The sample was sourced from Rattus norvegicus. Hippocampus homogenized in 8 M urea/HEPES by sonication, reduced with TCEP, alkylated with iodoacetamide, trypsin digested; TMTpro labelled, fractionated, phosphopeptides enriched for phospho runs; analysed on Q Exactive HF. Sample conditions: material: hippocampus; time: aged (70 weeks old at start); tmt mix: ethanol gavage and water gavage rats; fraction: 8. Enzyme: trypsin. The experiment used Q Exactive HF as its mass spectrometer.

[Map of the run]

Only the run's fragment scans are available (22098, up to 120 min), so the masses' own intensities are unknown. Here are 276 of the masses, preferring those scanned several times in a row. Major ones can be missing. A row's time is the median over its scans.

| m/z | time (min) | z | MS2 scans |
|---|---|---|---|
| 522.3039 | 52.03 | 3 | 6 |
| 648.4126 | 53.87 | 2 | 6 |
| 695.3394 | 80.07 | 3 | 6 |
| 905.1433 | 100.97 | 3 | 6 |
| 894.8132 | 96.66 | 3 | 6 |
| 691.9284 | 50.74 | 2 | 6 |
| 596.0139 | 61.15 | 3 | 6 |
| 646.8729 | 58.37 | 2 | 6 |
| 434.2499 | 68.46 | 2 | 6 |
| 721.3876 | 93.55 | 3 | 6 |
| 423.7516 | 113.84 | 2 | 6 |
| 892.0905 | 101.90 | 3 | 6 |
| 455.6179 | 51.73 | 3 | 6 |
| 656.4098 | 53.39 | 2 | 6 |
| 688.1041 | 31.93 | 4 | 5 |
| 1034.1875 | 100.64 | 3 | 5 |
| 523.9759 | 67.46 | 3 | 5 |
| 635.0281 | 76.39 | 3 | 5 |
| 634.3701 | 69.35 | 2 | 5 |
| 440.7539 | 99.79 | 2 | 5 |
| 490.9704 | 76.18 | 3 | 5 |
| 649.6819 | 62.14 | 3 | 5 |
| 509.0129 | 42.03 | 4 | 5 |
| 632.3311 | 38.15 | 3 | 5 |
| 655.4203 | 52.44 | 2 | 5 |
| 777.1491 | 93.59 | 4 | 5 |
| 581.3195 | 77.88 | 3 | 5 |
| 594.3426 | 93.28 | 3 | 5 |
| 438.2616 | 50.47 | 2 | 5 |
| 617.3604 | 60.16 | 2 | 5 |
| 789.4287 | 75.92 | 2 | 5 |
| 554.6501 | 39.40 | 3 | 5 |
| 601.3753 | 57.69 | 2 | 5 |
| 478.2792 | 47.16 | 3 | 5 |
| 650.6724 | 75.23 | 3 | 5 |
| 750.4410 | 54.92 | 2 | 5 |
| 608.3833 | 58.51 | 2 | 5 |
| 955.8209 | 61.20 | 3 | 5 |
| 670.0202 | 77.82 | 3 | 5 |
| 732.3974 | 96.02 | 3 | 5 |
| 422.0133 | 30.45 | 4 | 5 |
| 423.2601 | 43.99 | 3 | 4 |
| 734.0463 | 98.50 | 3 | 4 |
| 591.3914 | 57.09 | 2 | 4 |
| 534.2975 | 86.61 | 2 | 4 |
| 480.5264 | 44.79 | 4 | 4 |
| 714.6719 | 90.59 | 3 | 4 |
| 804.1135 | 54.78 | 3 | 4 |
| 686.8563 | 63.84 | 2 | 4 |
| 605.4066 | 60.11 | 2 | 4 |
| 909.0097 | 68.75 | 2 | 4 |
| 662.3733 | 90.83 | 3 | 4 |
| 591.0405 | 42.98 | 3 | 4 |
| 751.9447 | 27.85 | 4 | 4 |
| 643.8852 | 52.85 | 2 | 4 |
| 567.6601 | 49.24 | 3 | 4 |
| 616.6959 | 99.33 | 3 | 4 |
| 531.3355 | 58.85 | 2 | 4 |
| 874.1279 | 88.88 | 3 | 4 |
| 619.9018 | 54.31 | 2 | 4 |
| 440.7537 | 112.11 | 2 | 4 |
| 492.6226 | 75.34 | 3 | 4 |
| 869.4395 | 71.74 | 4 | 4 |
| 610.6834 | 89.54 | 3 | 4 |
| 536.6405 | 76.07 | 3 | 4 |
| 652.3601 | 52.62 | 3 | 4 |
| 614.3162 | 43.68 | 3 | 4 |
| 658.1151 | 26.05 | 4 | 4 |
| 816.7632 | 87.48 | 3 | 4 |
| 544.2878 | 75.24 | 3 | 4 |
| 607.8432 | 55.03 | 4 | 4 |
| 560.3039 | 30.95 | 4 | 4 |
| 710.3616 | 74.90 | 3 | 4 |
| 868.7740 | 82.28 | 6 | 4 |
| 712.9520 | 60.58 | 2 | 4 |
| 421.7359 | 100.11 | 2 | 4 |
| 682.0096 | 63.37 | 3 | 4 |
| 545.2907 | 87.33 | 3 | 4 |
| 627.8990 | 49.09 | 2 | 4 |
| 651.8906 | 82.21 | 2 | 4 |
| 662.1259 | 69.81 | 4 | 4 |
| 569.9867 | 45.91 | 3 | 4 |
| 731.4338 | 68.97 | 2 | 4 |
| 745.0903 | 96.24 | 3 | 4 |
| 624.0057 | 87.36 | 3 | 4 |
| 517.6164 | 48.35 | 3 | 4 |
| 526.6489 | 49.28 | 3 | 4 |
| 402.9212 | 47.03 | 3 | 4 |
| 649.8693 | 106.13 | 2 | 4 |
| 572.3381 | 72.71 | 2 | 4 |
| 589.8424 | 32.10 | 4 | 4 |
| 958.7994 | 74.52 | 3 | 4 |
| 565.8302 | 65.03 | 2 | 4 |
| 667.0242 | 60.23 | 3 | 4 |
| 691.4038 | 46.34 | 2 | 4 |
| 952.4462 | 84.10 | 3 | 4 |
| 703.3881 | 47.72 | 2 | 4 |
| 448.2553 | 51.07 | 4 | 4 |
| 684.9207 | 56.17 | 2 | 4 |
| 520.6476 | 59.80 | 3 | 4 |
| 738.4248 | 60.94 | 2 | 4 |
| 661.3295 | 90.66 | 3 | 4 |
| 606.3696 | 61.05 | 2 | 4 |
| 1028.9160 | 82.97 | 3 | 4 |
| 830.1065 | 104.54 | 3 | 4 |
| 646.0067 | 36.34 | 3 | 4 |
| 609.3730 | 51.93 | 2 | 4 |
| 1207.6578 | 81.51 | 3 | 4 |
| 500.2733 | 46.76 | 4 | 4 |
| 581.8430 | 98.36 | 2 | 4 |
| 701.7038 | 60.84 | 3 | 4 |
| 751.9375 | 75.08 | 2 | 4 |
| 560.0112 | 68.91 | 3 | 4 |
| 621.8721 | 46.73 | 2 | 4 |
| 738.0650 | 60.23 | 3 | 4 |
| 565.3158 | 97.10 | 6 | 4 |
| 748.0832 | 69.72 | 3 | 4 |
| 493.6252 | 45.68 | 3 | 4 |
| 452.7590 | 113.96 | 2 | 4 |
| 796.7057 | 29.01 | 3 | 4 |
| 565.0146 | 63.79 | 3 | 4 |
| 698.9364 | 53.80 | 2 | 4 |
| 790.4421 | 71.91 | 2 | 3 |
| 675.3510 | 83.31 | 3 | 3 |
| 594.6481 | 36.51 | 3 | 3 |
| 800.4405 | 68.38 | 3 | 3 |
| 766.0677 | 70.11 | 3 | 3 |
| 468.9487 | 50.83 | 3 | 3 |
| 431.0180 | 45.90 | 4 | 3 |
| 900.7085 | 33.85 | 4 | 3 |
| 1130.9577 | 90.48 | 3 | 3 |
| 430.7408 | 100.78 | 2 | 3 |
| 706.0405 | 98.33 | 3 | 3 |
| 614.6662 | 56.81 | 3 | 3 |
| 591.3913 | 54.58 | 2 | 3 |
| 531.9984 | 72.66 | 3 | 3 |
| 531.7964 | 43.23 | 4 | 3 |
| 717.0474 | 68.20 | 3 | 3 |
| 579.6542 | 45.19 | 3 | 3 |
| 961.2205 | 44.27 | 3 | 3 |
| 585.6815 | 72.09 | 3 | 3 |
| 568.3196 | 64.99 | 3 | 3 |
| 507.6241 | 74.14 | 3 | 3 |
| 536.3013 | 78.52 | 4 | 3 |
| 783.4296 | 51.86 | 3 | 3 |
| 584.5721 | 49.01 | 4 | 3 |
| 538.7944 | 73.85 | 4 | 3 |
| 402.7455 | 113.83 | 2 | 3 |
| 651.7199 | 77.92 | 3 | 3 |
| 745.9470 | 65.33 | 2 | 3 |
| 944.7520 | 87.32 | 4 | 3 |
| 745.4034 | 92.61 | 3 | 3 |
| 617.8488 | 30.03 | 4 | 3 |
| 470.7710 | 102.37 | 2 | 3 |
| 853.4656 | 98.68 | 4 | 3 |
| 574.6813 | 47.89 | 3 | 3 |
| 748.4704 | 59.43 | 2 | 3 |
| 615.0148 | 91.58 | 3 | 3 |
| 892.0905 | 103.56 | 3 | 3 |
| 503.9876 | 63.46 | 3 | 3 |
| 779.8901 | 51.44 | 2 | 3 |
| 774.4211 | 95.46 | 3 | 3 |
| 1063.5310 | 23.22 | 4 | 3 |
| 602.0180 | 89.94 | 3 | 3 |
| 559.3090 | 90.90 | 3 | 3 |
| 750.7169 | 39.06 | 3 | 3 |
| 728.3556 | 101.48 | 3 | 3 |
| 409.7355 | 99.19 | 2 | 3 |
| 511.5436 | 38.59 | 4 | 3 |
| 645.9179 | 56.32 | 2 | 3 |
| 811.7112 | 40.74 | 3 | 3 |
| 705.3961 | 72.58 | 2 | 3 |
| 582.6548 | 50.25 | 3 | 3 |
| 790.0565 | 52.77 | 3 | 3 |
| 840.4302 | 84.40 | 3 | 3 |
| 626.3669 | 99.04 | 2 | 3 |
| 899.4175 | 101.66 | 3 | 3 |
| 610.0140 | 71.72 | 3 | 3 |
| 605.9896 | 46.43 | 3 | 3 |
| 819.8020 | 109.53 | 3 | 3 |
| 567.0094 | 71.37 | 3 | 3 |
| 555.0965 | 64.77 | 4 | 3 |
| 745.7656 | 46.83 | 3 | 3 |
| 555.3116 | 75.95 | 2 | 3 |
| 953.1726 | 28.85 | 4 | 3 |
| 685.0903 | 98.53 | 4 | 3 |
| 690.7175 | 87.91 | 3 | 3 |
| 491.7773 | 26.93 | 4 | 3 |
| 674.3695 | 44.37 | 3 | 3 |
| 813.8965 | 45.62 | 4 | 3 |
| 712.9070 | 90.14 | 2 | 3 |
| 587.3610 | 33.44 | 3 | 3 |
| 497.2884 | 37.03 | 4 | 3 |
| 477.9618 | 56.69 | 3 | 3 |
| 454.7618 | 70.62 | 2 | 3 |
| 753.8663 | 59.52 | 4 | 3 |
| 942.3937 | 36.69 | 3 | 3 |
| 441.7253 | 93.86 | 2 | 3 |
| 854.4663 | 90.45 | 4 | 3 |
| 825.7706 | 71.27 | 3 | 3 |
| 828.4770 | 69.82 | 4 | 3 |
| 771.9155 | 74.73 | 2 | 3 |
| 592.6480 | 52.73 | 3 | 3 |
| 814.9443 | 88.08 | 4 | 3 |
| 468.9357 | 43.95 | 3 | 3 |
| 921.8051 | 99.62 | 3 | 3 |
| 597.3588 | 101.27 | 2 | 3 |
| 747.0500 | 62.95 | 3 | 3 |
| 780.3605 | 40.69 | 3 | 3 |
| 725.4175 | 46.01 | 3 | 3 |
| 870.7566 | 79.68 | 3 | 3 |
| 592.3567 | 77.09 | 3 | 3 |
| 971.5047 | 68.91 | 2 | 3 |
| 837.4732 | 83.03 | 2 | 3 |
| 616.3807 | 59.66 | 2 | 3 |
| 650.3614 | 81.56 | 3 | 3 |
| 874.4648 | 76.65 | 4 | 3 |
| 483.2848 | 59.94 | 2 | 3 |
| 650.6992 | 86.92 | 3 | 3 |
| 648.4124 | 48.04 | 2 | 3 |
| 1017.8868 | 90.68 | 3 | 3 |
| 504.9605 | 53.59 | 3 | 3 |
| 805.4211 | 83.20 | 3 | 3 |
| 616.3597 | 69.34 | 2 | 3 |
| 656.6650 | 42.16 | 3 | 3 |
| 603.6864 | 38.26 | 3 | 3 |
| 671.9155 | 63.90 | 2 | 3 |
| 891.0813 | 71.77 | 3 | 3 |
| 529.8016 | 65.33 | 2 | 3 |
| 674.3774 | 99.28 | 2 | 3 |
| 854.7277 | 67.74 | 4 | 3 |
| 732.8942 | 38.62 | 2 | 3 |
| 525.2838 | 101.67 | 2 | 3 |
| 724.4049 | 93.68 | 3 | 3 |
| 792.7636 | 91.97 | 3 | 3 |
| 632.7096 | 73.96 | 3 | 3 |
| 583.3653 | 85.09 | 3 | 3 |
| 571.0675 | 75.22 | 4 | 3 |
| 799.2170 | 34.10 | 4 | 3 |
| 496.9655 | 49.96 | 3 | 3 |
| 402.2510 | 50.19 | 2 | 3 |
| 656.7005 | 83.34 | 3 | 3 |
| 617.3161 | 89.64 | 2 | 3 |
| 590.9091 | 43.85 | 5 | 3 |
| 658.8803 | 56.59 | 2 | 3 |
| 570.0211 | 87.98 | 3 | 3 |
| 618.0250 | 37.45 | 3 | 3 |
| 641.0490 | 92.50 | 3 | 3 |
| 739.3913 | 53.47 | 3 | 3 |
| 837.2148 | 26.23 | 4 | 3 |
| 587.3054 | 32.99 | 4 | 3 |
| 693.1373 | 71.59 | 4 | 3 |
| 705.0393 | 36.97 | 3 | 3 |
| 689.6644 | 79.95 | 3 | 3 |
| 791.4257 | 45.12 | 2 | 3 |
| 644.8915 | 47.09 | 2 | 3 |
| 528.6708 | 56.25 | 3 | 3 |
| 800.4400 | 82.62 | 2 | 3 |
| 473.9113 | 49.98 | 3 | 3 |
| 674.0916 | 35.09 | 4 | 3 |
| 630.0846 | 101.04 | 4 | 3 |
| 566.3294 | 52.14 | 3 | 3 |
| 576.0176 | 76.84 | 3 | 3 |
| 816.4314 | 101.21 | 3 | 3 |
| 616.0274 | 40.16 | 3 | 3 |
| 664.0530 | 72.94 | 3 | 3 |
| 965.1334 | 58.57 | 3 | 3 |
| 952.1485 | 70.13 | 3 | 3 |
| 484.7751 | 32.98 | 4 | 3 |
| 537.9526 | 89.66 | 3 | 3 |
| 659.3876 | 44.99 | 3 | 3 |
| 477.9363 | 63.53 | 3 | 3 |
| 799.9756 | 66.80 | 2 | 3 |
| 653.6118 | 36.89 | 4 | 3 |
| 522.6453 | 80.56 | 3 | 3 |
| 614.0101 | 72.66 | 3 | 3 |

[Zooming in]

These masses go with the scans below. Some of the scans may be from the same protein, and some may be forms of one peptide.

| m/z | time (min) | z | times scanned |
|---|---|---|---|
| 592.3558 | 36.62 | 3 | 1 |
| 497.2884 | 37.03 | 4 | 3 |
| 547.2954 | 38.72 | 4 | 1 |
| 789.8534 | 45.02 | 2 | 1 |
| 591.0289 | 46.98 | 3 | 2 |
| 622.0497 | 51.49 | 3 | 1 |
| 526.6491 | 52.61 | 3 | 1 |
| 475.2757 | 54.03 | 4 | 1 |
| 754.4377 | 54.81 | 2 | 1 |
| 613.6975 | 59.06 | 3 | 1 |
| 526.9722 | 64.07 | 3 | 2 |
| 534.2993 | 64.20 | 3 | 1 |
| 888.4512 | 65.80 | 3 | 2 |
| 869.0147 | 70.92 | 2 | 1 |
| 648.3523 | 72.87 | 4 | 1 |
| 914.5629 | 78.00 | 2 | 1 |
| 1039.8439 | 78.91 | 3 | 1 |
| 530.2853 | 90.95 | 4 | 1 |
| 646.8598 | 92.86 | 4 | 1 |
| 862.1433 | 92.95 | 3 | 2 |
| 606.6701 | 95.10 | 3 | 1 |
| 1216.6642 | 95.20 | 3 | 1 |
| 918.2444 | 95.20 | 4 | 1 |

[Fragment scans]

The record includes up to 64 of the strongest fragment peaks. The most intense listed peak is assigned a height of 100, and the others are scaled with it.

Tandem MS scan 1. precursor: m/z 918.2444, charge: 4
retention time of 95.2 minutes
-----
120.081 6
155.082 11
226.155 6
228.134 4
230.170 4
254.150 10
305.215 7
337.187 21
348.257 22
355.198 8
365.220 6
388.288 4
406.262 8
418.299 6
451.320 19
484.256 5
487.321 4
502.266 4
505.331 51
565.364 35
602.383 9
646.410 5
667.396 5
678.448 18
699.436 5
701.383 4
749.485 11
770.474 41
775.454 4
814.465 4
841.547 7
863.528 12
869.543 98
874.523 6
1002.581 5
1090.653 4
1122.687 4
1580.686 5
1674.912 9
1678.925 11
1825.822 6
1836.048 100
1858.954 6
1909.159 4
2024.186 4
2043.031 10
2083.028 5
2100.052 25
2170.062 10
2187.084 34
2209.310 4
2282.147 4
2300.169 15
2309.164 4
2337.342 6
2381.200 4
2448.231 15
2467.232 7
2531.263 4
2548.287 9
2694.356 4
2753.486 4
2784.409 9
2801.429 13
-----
Best match: [+304.2071]-TVPPAVPGVTFLSGGQSEEEASINLNAINK[+304.2071] and a sodium ion in place of a proton (+21.982 Da), position not fixed by the fragments (fairly confident)
From: Fructose-bisphosphate aldolase A (Aldoa, P05065)
Fragment assignments:
120.081	Imm-F
155.082	internal-PG
228.134	internal-IN
254.150	internal-VPG
305.215	intact tag
355.198	internal-PGVT
365.220	internal-VPPA
406.262	b1
451.320	y1
487.321	b2-H2O
502.266	internal-PGVTF
505.331	b2
565.364	y2
602.383	b3
678.448	y3
699.436	b4
749.485	y4
770.474	b5
841.547	a6
863.528	y5
869.543	b6
1090.653	y7
1122.687	b9
2043.031	y16
2083.028	y17-NH3
2100.052	y17
2170.062	y18-NH3
2187.084	y18
2282.147	y19-H2O
2300.169	y19
2309.164	b20
2467.232	b22
2531.263	y21-NH3
2548.287	y21
2694.356	b24
2784.409	y24-NH3
2801.429	y24

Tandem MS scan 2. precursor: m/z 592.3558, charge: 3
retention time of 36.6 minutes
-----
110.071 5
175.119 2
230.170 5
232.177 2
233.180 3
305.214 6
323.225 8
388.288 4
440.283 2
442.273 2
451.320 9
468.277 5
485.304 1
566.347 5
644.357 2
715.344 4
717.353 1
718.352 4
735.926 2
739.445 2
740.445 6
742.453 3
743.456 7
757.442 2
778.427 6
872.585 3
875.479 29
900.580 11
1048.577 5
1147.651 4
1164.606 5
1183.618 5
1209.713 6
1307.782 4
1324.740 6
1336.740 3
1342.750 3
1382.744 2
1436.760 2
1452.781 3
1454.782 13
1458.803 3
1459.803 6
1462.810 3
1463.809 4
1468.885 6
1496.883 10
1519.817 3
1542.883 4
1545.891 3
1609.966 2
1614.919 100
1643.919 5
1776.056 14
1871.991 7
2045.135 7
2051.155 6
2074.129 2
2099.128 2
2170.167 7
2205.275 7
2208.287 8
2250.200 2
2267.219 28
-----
Best match: [+304.2071]-YK[+304.2071]PPDDK[+304.2071] (confident)
From: Microtubule-associated protein 6 (Map6, Q63560)
Fragment assignments:
305.214	intact tag
440.283	a1
451.320	y1
468.277	b1
566.347	y2
778.427	y4
872.585	a2
875.479	y5
900.580	b2
1209.713	b5
1307.782	y6
1324.740	b6

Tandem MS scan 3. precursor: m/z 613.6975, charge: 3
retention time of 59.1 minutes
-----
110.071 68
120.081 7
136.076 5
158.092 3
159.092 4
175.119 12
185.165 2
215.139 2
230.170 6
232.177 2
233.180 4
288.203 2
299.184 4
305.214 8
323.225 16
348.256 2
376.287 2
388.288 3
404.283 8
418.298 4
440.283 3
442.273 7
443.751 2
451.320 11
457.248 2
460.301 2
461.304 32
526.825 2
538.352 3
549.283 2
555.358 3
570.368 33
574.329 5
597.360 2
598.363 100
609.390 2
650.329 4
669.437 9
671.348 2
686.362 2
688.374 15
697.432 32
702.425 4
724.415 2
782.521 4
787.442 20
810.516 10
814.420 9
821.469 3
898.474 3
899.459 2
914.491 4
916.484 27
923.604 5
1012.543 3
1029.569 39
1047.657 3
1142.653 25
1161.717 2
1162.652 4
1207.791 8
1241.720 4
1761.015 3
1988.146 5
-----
Best match: [+304.2071]-VGHVILEVNGQTLR (confident)
From: Whirlin (Whrn, Q810W9)
Fragment assignments:
110.071	Imm-H
158.092	y1-NH3
175.119	y1
215.139	internal-TL
288.203	y2
305.214	intact tag
376.287	a1
404.283	b1
461.304	b2
526.825	b7^2+
570.368	a3
574.329	y5
598.363	b3
669.437	a4
671.348	y6-NH3
688.374	y6
697.432	b4
782.521	a5
787.442	y7
810.516	b5
898.474	y8-H2O
899.459	y8-NH3
916.484	y8
923.604	b6
1012.543	y9-NH3
1029.569	y9
1142.653	y10
1241.720	y11

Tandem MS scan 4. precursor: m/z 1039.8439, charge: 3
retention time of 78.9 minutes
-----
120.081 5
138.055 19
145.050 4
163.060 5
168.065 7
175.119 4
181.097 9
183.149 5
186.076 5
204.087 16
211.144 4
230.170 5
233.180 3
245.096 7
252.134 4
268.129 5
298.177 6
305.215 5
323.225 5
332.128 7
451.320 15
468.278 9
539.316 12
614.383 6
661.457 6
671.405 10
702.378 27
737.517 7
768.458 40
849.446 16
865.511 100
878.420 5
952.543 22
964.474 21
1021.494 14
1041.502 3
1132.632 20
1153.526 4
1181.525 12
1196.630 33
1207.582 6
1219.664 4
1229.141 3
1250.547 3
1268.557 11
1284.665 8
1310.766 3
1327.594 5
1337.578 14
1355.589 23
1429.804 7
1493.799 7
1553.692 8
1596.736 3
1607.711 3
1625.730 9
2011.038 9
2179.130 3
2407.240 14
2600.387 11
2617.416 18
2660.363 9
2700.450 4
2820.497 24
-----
Best match: [+304.2071]-YAYFN[+0.9840]GC[+57.0215]SSPTAPLSPM[+15.9949]SPPGYK[+304.2071] (fairly confident) or [+304.2071]-YAYFN[+0.9840]GC[+57.0215]SSPTAPLSP[+15.9949]MSPPGYK[+304.2071] (doubtful)
Positional isomers that this scan does not fully resolve.
From: Gap junction alpha-1 protein (Gja1, P08050)
Fragment assignments, taking the likeliest candidate:
120.081	Imm-F
183.149	internal-PL-CO
211.144	internal-PL
245.096	internal-PM[+15.9949]
252.134	internal-PPG
298.177	internal-PLS
305.215	intact tag
332.128	internal-SPM[+15.9949]
451.320	y1
468.278	b1
539.316	b2
614.383	y2
671.405	y3
702.378	b3
768.458	y4
849.446	b4
865.511	y5
952.543	y6
964.474	b5
1021.494	b6
1132.632	y8-CH4SO
1153.526	a7
1181.525	b7
1196.630	y8
1219.664	y9-CH4SO
1250.547	b8-H2O
1268.557	b8
1327.594	a9
1337.578	b9-H2O
1355.589	b9
1429.804	y11-CH4SO
1493.799	y11
1553.692	b11
1607.711	b12-NH3

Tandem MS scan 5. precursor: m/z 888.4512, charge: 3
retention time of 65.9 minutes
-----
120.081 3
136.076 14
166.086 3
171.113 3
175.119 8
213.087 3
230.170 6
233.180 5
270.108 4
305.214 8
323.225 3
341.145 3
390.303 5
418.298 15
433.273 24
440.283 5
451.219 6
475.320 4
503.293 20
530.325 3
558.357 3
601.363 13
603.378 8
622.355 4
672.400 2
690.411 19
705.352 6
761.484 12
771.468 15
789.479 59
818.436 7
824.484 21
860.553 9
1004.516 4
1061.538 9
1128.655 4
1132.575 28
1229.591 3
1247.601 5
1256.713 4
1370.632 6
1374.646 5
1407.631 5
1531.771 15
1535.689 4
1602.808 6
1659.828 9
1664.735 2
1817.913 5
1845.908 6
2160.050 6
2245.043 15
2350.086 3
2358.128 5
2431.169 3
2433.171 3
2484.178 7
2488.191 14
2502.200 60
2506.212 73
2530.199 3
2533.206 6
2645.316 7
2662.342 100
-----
Best match: [+304.2071]-C[+57.0215]AQFHPSEDLVVSASLDQTVR (doubtful) or [+304.2071]-LPC[+57.0215]NHIFHTSC[+57.0215]LRSWFQR (doubtful)
More than one sequence is compatible with the scan.
From: Coatomer subunit alpha (Copa, G3V6T1), if the peptide is right
Fragment assignments, taking the likeliest candidate:
120.081	Imm-F
175.119	y1
305.214	intact tag
503.293	y4
818.436	y7
1817.913	a14
1845.908	b14

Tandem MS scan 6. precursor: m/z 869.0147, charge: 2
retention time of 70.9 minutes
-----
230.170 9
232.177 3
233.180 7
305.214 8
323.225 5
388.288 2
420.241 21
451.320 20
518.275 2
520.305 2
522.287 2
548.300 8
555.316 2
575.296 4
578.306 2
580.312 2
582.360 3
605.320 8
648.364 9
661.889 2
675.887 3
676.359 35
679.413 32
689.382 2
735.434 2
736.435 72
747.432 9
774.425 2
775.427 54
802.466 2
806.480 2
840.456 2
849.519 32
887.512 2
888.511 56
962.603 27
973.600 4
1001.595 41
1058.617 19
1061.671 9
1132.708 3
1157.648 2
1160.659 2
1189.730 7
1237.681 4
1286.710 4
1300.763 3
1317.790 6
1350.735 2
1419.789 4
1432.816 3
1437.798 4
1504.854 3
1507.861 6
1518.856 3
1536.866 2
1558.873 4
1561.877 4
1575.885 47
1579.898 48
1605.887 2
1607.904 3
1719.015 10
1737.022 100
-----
Best match: [+304.2071]-DQGAVLLGPMK[+304.2071] (confident)
From: Microtubule-associated protein 6 (Map6, Q63560)
Fragment assignments:
305.214	intact tag
420.241	b1
451.320	y1
520.305	a2
548.300	b2
582.360	y2
605.320	b3
648.364	a4
676.359	b4
679.413	y3
736.435	y4
747.432	a5
775.427	b5
849.519	y5
888.511	b6
962.603	y6
973.600	a7
1001.595	b7
1058.617	b8
1061.671	y7
1132.708	y8
1189.730	y9
1286.710	b10
1300.763	y10-NH3
1317.790	y10
1737.022	parent

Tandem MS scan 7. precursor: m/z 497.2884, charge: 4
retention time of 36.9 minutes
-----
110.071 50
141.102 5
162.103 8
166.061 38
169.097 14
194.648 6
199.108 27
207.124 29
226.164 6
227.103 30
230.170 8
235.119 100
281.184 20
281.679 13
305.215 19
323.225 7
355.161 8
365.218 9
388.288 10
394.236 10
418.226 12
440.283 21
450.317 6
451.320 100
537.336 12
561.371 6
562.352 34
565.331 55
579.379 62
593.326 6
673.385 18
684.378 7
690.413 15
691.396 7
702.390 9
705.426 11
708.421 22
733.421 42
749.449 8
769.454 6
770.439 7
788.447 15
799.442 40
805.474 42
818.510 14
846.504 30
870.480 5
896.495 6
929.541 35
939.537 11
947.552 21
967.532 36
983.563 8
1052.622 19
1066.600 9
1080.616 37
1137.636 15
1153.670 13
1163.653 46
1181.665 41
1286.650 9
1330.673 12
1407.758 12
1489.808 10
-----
Best match: [+304.2071]-PHPYPALTPEQK[+304.2071] (confident)
From: Fructose-bisphosphate aldolase A (Aldoa, P05065)
Fragment assignments:
110.071	Imm-H
141.102	internal-PA-CO
169.097	internal-PA
199.108	internal-TP
207.124	internal-HP-CO
226.164	y1^2+
227.103	internal-PE
235.119	internal-HP
281.679	y2-NH3^2+
305.215	intact tag
355.161	internal-PEQ
394.236	y4-H2O^2+
451.320	y1
561.371	y2-H2O
562.352	y2-NH3
579.379	y2
690.413	y3-H2O
691.396	y3-NH3
708.421	y3
788.447	y4-NH3
799.442	b4
805.474	y4
896.495	b5
939.537	a6
967.532	b6
1052.622	a7
1080.616	b7
1153.670	a8
1163.653	b8-H2O
1181.665	b8
1407.758	b10

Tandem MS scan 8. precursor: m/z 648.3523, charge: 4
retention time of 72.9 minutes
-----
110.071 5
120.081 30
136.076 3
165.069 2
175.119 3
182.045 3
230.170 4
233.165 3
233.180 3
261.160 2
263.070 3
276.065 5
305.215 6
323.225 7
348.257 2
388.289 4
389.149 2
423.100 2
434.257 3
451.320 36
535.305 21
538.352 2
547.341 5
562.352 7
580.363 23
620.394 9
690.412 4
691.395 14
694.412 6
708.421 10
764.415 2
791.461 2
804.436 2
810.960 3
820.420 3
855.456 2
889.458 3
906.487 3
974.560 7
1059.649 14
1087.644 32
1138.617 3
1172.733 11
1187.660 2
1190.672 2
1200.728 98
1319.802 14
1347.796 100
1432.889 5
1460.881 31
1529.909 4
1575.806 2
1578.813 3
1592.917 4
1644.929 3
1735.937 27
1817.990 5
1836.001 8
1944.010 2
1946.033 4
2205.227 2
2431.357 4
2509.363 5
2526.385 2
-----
Best match: [+304.2071]-IRPESSILFLC[+57.0215]DM[+15.9949]QEK[+304.2071] (confident)
From: Isochorismatase domain containing 2A (Isoc2a, A0A8I6GL72)
Fragment assignments:
120.081	Imm-F
233.165	internal-LF-CO
261.160	internal-LF
263.070	internal-DM[+15.9949]
276.065	internal-C[+57.0215]D
305.215	intact tag
389.149	internal-LC[+57.0215]D
423.100	internal-C[+57.0215]DM[+15.9949]
451.320	y1
562.352	y2-H2O
580.363	y2
690.412	y3-H2O
691.395	y3-NH3
708.421	y3
791.461	y4-CH4SO
810.960	b11^2+
855.456	y4
906.487	y5-CH4SO
974.560	b6
1059.649	a7
1087.644	b7
1172.733	a8
1200.728	b8
1319.802	a9
1347.796	b9
1432.889	a10
1460.881	b10
1735.937	b12

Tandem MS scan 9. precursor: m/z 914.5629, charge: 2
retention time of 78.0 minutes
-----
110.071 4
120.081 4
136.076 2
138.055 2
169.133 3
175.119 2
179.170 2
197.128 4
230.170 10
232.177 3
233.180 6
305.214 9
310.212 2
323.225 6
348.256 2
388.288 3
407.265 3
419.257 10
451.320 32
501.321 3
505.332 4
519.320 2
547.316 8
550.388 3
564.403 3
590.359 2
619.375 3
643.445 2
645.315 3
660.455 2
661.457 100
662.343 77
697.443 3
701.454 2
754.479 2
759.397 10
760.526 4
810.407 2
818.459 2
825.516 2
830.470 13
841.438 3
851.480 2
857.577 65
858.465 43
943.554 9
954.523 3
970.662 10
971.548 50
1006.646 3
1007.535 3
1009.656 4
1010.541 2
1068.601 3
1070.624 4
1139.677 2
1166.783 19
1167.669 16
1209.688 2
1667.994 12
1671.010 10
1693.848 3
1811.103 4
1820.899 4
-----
Best match: [+304.2071]-NQDPVIPVPLK[+304.2071] (confident)
From: Microtubule-associated protein 6 (Map6, Q63560)
Fragment assignments:
169.133	internal-PV-CO
197.128	internal-PV
305.214	intact tag
310.212	internal-PVI
407.265	internal-PVIP
419.257	b1
451.320	y1
519.320	a2
547.316	b2
564.403	y2
643.445	y3-H2O
645.315	b3-NH3
661.457	y3
662.343	b3
759.397	b4
760.526	y4
830.470	a5
841.438	b5-NH3
857.577	y5
858.465	b5
943.554	a6
954.523	b6-NH3
970.662	y6
971.548	b6
1068.601	b7
1139.677	a8
1166.783	y8
1167.669	b8

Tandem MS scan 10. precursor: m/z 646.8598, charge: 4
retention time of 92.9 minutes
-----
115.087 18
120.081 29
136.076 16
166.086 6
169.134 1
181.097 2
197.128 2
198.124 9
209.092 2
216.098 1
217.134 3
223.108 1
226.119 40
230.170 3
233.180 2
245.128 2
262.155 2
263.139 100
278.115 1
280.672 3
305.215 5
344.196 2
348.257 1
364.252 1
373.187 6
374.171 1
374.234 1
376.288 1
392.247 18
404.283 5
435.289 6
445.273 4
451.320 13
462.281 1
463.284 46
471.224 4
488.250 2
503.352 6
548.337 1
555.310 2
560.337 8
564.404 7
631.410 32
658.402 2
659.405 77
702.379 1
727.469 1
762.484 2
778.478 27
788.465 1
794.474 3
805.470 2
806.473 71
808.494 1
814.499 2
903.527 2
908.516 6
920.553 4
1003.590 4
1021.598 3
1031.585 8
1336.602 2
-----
Best match: [+304.2071]-VVQYNINTEELYSYLK[+304.2071] (confident)
From: Actin related protein 10 (Actr10, A0A8I6A8R4)
Fragment assignments:
136.076	Imm-Y
305.215	intact tag
376.288	a1
404.283	b1
451.320	y1
503.352	b2
564.404	y2
631.410	b3
727.469	y3
794.474	b4
814.499	y4
908.516	b5
1003.590	b6-H2O
1021.598	b6

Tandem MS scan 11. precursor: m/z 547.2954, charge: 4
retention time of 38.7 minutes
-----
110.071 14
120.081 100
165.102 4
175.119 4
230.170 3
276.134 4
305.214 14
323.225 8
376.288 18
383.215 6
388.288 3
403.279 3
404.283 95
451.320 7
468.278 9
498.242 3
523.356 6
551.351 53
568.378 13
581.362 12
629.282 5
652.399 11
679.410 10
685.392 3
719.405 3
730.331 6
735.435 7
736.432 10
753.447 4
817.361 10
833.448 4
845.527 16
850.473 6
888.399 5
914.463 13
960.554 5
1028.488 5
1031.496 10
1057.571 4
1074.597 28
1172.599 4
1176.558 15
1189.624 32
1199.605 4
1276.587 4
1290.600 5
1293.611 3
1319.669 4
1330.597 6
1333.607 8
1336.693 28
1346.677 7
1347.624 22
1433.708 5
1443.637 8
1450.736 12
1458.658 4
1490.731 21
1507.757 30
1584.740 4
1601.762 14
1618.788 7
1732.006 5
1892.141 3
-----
Best match: [+304.2071]-VFQGNFDNDTHRK[+304.2071] (confident)
From: EGF-like repeat and discoidin I-like domain-containing protein 3 (Edil3, A6I4M7)
Fragment assignments:
110.071	Imm-H
120.081	Imm-F
276.134	internal-FQ
305.214	intact tag
376.288	a1
404.283	b1
451.320	y1
523.356	a2
551.351	b2
679.410	b3
719.405	b4-NH3
736.432	b4
833.448	b5-NH3
845.527	y4
850.473	b5
960.554	y5
1057.571	y6-NH3
1074.597	y6
1172.599	y7-NH3
1189.624	y7
1319.669	y8-NH3
1336.693	y8
1433.708	y9-NH3
1450.736	y9
1490.731	y10-NH3
1507.757	y10
1618.788	y11-NH3
Looks chimeric with: [+304.2071]-YLATASTMDHAR, 3+, precursor 547.62. Ions: y1 175.119, y3 383.215, y4 498.242, b2 581.362, y5 629.282, b3 652.399, y6 730.331, b4 753.447, y7 817.361, y8 888.399

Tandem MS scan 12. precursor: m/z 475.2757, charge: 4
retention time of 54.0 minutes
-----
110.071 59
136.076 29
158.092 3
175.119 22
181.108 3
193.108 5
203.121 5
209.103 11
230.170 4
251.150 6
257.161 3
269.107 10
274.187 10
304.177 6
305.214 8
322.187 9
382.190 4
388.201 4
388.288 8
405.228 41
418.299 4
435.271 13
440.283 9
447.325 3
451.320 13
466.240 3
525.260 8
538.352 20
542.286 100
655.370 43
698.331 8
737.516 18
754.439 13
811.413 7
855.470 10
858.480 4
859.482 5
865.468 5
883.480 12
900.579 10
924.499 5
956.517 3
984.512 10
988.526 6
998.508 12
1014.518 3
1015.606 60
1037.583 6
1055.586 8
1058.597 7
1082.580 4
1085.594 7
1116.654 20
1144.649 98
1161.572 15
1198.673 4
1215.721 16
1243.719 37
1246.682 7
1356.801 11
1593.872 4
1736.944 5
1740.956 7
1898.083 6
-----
Best match: [+304.2071]-K[+304.2071]YDEVLHMVR (confident)
From: Coatomer subunit alpha (Copa, G3V6T1)
Fragment assignments:
110.071	Imm-H
136.076	Imm-Y
158.092	y1-NH3
175.119	y1
251.150	internal-LH
257.161	y2-NH3
269.107	internal-HM
274.187	y2
305.214	intact tag
382.190	internal-LHM
388.201	y3-NH3
405.228	y3
525.260	y4-NH3
542.286	y4
655.370	y5
737.516	b1
754.439	y6
865.468	y7-H2O
883.480	y7
900.579	b2
998.508	y8
1015.606	b3
1116.654	a4
1144.649	b4
1161.572	y9
1215.721	a5
1243.719	b5
1356.801	b6
1898.083	parent

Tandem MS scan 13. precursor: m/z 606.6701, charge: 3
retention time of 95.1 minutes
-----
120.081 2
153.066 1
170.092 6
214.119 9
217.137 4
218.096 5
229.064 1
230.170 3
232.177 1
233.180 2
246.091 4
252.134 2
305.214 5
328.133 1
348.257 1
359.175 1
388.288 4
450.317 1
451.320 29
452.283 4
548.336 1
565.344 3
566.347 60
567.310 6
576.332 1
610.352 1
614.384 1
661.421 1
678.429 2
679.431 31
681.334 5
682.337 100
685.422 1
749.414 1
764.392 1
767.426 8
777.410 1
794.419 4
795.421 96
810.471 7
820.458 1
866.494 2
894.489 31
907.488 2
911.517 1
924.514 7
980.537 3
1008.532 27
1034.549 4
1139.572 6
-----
Best match: [+304.2071]-FDDIVNMLDK[+304.2071] (confident)
From: a variant or close relative of receptor protein-tyrosine kinase (Epha4, D3ZZK3)
Fragment assignments:
120.081	Imm-F
214.119	internal-VN
218.096	internal-NM-CO
246.091	internal-NM
305.214	intact tag
359.175	internal-NML
451.320	y1
452.283	b1
548.336	y2-H2O
566.347	y2
567.310	b2
661.421	y3-H2O
679.431	y3
682.337	b3
767.426	a4
777.410	b4-H2O
795.421	b4
810.471	y4
866.494	a5
894.489	b5
907.488	y5-NH3
924.514	y5
980.537	a6
1008.532	b6
1139.572	b7

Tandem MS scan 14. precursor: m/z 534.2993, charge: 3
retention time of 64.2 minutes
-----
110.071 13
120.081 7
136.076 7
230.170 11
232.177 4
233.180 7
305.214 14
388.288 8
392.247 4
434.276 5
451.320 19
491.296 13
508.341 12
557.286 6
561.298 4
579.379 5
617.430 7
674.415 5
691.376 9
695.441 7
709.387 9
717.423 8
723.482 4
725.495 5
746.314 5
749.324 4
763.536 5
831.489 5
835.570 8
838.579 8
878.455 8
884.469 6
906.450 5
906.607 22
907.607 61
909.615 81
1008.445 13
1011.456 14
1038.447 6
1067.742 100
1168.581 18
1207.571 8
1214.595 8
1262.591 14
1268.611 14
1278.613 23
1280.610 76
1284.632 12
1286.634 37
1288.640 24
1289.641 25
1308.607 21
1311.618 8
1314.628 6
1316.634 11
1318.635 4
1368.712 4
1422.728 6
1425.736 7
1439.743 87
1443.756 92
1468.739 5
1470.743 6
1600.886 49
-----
Best match: unknown

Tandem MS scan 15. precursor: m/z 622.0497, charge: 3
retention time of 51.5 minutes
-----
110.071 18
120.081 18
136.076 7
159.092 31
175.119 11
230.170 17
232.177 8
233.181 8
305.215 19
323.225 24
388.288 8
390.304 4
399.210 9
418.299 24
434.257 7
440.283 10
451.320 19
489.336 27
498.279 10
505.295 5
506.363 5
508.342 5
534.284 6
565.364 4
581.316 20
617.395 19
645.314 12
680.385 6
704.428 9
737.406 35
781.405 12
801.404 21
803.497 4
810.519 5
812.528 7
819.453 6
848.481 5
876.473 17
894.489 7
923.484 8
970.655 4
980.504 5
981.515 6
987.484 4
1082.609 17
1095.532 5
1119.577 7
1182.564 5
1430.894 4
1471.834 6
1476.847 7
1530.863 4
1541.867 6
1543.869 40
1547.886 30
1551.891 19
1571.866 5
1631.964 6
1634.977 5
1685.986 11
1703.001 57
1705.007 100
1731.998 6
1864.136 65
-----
Best match: [+304.2071]-FEEAIK[+304.2071]SK[+304.2071] (leaning)
From: PHD finger protein 11-like (Phf11l, Q5I0J8), if the peptide is right
Fragment assignments:
120.081	Imm-F
305.215	intact tag
451.320	y1
781.405	b4
876.473	b5-H2O
894.489	b5
970.655	y3
1864.136	parent

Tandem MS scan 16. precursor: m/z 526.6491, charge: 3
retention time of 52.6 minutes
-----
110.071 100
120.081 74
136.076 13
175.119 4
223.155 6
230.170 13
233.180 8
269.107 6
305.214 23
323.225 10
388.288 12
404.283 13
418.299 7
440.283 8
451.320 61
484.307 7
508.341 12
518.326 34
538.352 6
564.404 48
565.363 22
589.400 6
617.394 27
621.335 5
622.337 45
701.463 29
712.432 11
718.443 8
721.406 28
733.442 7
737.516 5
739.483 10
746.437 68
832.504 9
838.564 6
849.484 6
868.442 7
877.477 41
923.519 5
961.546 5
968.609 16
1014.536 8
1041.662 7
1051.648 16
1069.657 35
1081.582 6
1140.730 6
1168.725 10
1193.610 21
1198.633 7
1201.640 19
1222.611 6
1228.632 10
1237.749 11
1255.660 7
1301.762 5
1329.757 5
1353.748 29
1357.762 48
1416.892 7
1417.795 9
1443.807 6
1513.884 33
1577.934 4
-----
Best match: [+304.2071]-VNVEMHLK[+304.2071] (confident)
From: Gap junction alpha-1 protein (Gja1, P08050)
Fragment assignments:
110.071	Imm-H
305.214	intact tag
404.283	b1
451.320	y1
518.326	b2
564.404	y2
589.400	a3
617.394	b3
701.463	y3
718.443	a4
746.437	b4
832.504	y4
849.484	a5
877.477	b5
961.546	y5
1014.536	b6
1577.934	parent

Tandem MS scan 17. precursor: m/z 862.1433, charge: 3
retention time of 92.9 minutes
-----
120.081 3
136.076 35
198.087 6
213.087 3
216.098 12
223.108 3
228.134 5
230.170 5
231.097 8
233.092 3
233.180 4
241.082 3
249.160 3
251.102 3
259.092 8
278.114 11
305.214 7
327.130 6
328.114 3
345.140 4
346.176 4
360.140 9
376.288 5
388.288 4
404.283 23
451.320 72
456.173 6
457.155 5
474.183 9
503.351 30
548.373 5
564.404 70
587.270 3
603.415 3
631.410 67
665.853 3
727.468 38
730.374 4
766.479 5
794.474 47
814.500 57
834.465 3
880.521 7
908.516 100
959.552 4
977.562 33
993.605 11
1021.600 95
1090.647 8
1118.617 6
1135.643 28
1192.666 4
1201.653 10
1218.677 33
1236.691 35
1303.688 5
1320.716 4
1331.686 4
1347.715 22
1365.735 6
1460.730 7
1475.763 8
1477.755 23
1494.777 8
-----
Same neutral mass as scan 10, in a different charge state and at about the same time. Recurring here: that scan's b3, b4, b5, b6, y1, y2, y3 and y4.
Best match: [+304.2071]-VVQYNINTEELYSYLK[+304.2071] (confident)
From: Actin related protein 10 (Actr10, A0A8I6A8R4)
Fragment assignments:
136.076	Imm-Y
198.087	internal-NT-H2O
213.087	internal-TE-H2O
216.098	internal-NT
223.108	internal-YS-CO
228.134	internal-VQ
231.097	internal-TE
233.092	internal-YS-H2O
241.082	internal-EE-H2O
251.102	internal-YS
259.092	internal-EE
278.114	internal-YN
305.214	intact tag
327.130	internal-NTE-H2O
345.140	internal-NTE
360.140	internal-TEE
376.288	a1
404.283	b1
451.320	y1
474.183	internal-NTEE
503.351	b2
564.404	y2
603.415	a3
631.410	b3
727.468	y3
766.479	a4
794.474	b4
814.500	y4
880.521	a5
908.516	b5
959.552	y5-H2O
977.562	y5
993.605	a6
1021.600	b6
1090.647	y6
1118.617	b7-NH3
1135.643	b7
1218.677	b8-H2O
1236.691	b8
1347.715	b9-H2O
1365.735	b9
1477.755	b10-NH3
1494.777	b10

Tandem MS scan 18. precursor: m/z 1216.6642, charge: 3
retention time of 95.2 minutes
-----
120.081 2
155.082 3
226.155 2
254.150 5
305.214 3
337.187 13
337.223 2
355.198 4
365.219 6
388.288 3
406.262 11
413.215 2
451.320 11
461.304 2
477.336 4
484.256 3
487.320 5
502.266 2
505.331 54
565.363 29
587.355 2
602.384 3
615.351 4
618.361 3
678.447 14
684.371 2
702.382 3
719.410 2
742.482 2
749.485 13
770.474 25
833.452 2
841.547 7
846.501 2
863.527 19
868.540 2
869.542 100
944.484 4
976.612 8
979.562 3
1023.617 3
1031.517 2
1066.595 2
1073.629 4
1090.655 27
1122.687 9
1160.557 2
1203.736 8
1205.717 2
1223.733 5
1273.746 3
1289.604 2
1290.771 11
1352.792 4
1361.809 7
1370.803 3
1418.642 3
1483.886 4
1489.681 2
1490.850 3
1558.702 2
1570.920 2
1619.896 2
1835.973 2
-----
Compared with scan 1, this peptide measures about 21.98 Da lighter. The peaks in common include scan 1's b6, b9, y1, y2, y3, y4, y5 and y7.
Best match: [+304.2071]-TVPPAVPGVTFLSGGQSEEEASINLNAINK[+304.2071] (confident)
From: Fructose-bisphosphate aldolase A (Aldoa, P05065)
Fragment assignments:
120.081	Imm-F
155.082	internal-PG
254.150	internal-VPG
305.214	intact tag
355.198	internal-PGVT
365.219	internal-VPPA
406.262	b1
413.215	internal-NLNA
451.320	y1
477.336	a2
487.320	b2-H2O
502.266	internal-PGVTF
505.331	b2
565.363	y2
602.384	b3
615.351	internal-PGVTFL
678.447	y3
742.482	a5
749.485	y4
770.474	b5
841.547	a6
846.501	y5-NH3
863.527	y5
869.542	b6
976.612	y6
1023.617	b8
1073.629	y7-NH3
1090.655	y7
1122.687	b9
1203.736	y8
1205.717	b10-H2O
1223.733	b10
1273.746	y9-NH3
1290.771	y9
1352.792	b11-H2O
1361.809	y10
1370.803	b11
1483.886	b12
1490.850	y11
1570.920	b13
1619.896	y12
1835.973	y14

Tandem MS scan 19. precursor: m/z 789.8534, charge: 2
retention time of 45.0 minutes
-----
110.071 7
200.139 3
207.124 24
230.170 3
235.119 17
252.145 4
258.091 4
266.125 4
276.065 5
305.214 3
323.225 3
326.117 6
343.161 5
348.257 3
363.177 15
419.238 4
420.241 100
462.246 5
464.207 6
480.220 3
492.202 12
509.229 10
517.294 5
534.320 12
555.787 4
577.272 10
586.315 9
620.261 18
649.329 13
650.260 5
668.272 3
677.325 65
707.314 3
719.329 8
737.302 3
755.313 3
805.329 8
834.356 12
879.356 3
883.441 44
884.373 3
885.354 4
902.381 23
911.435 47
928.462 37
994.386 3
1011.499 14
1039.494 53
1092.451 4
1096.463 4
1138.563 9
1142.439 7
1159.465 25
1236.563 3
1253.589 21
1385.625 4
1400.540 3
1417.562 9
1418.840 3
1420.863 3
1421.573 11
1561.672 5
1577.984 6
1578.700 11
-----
Best match: [+304.2071]-DPC[+57.0215]PHQVDC[+57.0215]F (confident)
From: Gap junction alpha-1 protein (Gja1, P08050)
Fragment assignments:
110.071	Imm-H
207.124	internal-PH-CO
235.119	internal-PH
258.091	internal-PC[+57.0215]
266.125	internal-HQ
276.065	internal-DC[+57.0215]
305.214	intact tag
326.117	y2
343.161	internal-QVD
363.177	internal-PHQ
420.241	b1
462.246	internal-PHQV
480.220	internal-HQVD
492.202	internal-PC[+57.0215]PH
517.294	b2
577.272	internal-PHQVD
620.261	internal-PC[+57.0215]PHQ
649.329	a3
650.260	y5-H2O
668.272	y5
677.325	b3
707.314	b9^2+
719.329	internal-PC[+57.0215]PHQV
737.302	internal-PHQVDC[+57.0215]
805.329	y6
883.441	a5
884.373	y7-H2O
885.354	y7-NH3
902.381	y7
911.435	b5
1011.499	a6
1039.494	b6
1138.563	b7
1142.439	y9-NH3
1159.465	y9
1236.563	b8-NH3
1253.589	b8
1578.700	parent

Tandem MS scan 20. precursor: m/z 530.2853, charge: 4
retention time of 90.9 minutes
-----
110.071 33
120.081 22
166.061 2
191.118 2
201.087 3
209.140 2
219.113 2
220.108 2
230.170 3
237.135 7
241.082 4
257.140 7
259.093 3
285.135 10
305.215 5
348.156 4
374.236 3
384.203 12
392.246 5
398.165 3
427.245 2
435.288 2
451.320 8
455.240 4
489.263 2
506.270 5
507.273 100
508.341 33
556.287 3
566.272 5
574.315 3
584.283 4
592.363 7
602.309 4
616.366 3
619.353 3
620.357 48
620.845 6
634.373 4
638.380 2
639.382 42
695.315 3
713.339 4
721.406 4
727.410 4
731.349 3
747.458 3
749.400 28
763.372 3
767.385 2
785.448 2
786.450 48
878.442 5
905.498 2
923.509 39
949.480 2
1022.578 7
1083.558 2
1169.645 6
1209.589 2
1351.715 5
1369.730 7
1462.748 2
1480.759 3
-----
Best match: [+304.2071]-SDLEEAFVHFMGK[+304.2071] (confident)
From: ADP-dependent glucokinase (Adpgk, G3V784)
Fragment assignments:
110.071	Imm-H
120.081	Imm-F
191.118	internal-AF-CO
201.087	internal-EA
209.140	internal-VH-CO
219.113	internal-AF
237.135	internal-VH
241.082	internal-EE-H2O
257.140	internal-HF-CO
259.093	internal-EE
285.135	internal-HF
305.215	intact tag
348.156	internal-EAF
384.203	internal-FVH
392.246	b1
451.320	y1
455.240	internal-AFVH
489.263	b2-H2O
507.273	b2
508.341	y2
592.363	a3
620.357	b3
620.845	y8^2+
639.382	y3
721.406	a4
749.400	b4
786.450	y4
878.442	b5
923.509	y5
949.480	b6
1022.578	y6
1169.645	y7
1351.715	y9-H2O
1369.730	y9
1480.759	y10-H2O

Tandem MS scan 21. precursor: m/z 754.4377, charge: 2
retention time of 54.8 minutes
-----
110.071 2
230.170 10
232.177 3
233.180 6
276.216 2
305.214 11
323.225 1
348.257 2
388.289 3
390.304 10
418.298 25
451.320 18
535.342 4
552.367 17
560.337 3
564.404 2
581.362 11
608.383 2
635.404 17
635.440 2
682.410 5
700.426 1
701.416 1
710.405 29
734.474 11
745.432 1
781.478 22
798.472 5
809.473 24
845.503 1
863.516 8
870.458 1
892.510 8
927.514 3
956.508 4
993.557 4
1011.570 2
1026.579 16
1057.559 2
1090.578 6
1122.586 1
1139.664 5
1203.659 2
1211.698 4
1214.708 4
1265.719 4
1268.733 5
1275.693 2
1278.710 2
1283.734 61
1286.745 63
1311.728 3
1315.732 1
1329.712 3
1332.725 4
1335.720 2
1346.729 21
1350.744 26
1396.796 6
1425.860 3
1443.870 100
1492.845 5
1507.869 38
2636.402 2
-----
Best match: [+304.2071]-LYEVM[+15.9949]TK[+304.2071] (confident)
From: Amphiphysin (Amph, O08838)
Fragment assignments:
305.214	intact tag
390.304	a1
418.298	b1
451.320	y1
535.342	y2-NH3
552.367	y2
581.362	b2
635.404	y3-CH4SO
682.410	a3
710.405	b3
734.474	y4-CH4SO
745.432	parent-H2O^2+
781.478	a4
798.472	y4
809.473	b4
863.516	y5-CH4SO
892.510	b5-CH4SO
927.514	y5
956.508	b5
993.557	b6-CH4SO
1026.579	y6-CH4SO
1057.559	b6
1090.578	y6
1507.869	parent

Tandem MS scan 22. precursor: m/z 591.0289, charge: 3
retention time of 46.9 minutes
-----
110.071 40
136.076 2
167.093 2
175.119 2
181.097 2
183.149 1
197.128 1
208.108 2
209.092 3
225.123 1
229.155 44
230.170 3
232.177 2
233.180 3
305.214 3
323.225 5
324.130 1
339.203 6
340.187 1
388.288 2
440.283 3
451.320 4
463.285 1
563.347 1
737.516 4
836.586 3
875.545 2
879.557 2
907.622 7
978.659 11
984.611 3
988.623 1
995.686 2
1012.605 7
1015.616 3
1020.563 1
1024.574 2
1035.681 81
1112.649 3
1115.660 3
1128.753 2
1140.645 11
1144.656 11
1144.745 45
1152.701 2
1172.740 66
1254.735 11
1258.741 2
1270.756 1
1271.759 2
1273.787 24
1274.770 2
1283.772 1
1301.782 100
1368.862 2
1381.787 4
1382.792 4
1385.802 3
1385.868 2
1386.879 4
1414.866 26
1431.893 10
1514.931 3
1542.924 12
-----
Best match: [+304.2071]-K[+304.2071]VAAGHELQPL (confident)
From: Gap junction alpha-1 protein (Gja1, P08050)
Fragment assignments:
110.071	Imm-H
229.155	y2
305.214	intact tag
324.130	internal-GHE
339.203	y3-H2O
340.187	y3-NH3
737.516	b1
836.586	b2
907.622	b3
978.659	b4
1035.681	b5
1144.745	a6
1172.740	b6
1273.787	a7
1283.772	b7-H2O
1301.782	b7
1386.879	a8
1414.866	b8
1514.931	a9
1542.924	b9

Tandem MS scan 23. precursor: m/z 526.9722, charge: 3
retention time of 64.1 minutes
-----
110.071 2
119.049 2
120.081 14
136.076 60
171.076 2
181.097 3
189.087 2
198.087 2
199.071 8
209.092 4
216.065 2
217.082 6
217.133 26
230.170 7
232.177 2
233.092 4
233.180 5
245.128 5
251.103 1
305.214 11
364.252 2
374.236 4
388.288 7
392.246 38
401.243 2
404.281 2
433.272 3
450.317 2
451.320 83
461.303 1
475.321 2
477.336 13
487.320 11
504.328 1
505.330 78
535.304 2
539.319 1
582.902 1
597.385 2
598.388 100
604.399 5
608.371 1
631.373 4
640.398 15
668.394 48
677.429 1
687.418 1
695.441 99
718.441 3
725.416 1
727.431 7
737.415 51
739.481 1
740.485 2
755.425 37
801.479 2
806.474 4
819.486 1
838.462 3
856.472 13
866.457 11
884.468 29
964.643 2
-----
Best match: [+304.2071]-SLYSEPFK[+304.2071] (confident)
From: Microtubule-associated protein 6 (Map6, Q63560)
Fragment assignments:
120.081	Imm-F
136.076	Imm-Y
189.087	internal-SE-CO
199.071	internal-SE-H2O
217.082	internal-SE
217.133	internal-PF-CO
233.092	internal-YS-H2O
245.128	internal-PF
251.103	internal-YS
305.214	intact tag
364.252	a1
392.246	b1
451.320	y1
477.336	a2
487.320	b2-H2O
505.330	b2
598.388	y2
640.398	a3
668.394	b3
677.429	y3-H2O
695.441	y3
727.431	a4
737.415	b4-H2O
755.425	b4
806.474	y4-H2O
856.472	a5
866.457	b5-H2O
884.468	b5

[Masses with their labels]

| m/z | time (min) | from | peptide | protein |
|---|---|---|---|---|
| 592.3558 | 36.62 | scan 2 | [+304.2071]-YK[+304.2071]PPDDK[+304.2071] | Map6 |
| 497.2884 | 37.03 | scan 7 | [+304.2071]-PHPYPALTPEQK[+304.2071] | Aldoa |
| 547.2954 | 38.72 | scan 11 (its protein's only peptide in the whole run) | [+304.2071]-VFQGNFDNDTHRK[+304.2071] | Edil3 (rests on one peptide) |
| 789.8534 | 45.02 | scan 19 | [+304.2071]-DPC[+57.0215]PHQVDC[+57.0215]F | Gja1 |
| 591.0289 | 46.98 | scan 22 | [+304.2071]-K[+304.2071]VAAGHELQPL | Gja1 |
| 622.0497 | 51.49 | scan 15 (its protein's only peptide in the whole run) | [+304.2071]-FEEAIK[+304.2071]SK[+304.2071] (uncertain) | Phf11l, if the peptide is right (rests on one peptide) |
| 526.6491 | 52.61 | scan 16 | [+304.2071]-VNVEMHLK[+304.2071] | Gja1 |
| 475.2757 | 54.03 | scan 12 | [+304.2071]-K[+304.2071]YDEVLHMVR | Copa |
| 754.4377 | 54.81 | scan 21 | [+304.2071]-LYEVM[+15.9949]TK[+304.2071] | Amph |
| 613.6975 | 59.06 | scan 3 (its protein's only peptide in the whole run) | [+304.2071]-VGHVILEVNGQTLR | Whrn (rests on one peptide) |
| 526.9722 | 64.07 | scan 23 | [+304.2071]-SLYSEPFK[+304.2071] | Map6 |
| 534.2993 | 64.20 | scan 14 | not assigned | - |
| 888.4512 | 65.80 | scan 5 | [+304.2071]-C[+57.0215]AQFHPSEDLVVSASLDQTVR (only a guess) | Copa, if the peptide is right |
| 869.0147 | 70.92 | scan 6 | [+304.2071]-DQGAVLLGPMK[+304.2071] | Map6 |
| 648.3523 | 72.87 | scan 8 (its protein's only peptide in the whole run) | [+304.2071]-IRPESSILFLC[+57.0215]DM[+15.9949]QEK[+304.2071] | Isoc2a (rests on one peptide) |
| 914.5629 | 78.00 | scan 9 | [+304.2071]-NQDPVIPVPLK[+304.2071] | Map6 |
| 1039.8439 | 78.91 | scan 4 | [+304.2071]-YAYFN[+0.9840]GC[+57.0215]SSPTAPLSPM[+15.9949]SPPGYK[+304.2071] (site uncertain) | Gja1 |
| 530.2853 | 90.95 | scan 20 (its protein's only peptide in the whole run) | [+304.2071]-SDLEEAFVHFMGK[+304.2071] | Adpgk (rests on one peptide) |
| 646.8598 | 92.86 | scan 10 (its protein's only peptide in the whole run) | [+304.2071]-VVQYNINTEELYSYLK[+304.2071] | Actr10 (rests on one peptide) |
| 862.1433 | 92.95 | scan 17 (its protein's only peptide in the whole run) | [+304.2071]-VVQYNINTEELYSYLK[+304.2071] | Actr10 (rests on one peptide) |
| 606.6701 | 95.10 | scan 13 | [+304.2071]-FDDIVNMLDK[+304.2071] | a variant or close relative of Epha4 |
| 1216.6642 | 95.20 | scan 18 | [+304.2071]-TVPPAVPGVTFLSGGQSEEEASINLNAINK[+304.2071] | Aldoa |
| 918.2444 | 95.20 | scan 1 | [+304.2071]-TVPPAVPGVTFLSGGQSEEEASINLNAINK[+304.2071] + a sodium ion in place of a proton (+21.982 Da) (site open) | Aldoa |

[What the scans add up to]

- Scans 1, 7 and 18: 2 peptides of Fructose-bisphosphate aldolase A (Aldoa, P05065). These scans cover residues 2-13 and 260-289 of its 364 residues.
- Scans 2, 6, 9 and 23: 4 peptides of Microtubule-associated protein 6 (Map6, Q63560). These scans cover residues 498-504, 537-544, 690-700 and 887-897 of its 952 residues.
- Scans 4, 16, 19 and 22: 4 peptides of Gap junction alpha-1 protein (Gja1, P08050). These scans cover residues 121-128, 190-199, 265-287 and 346-356 of its 382 residues.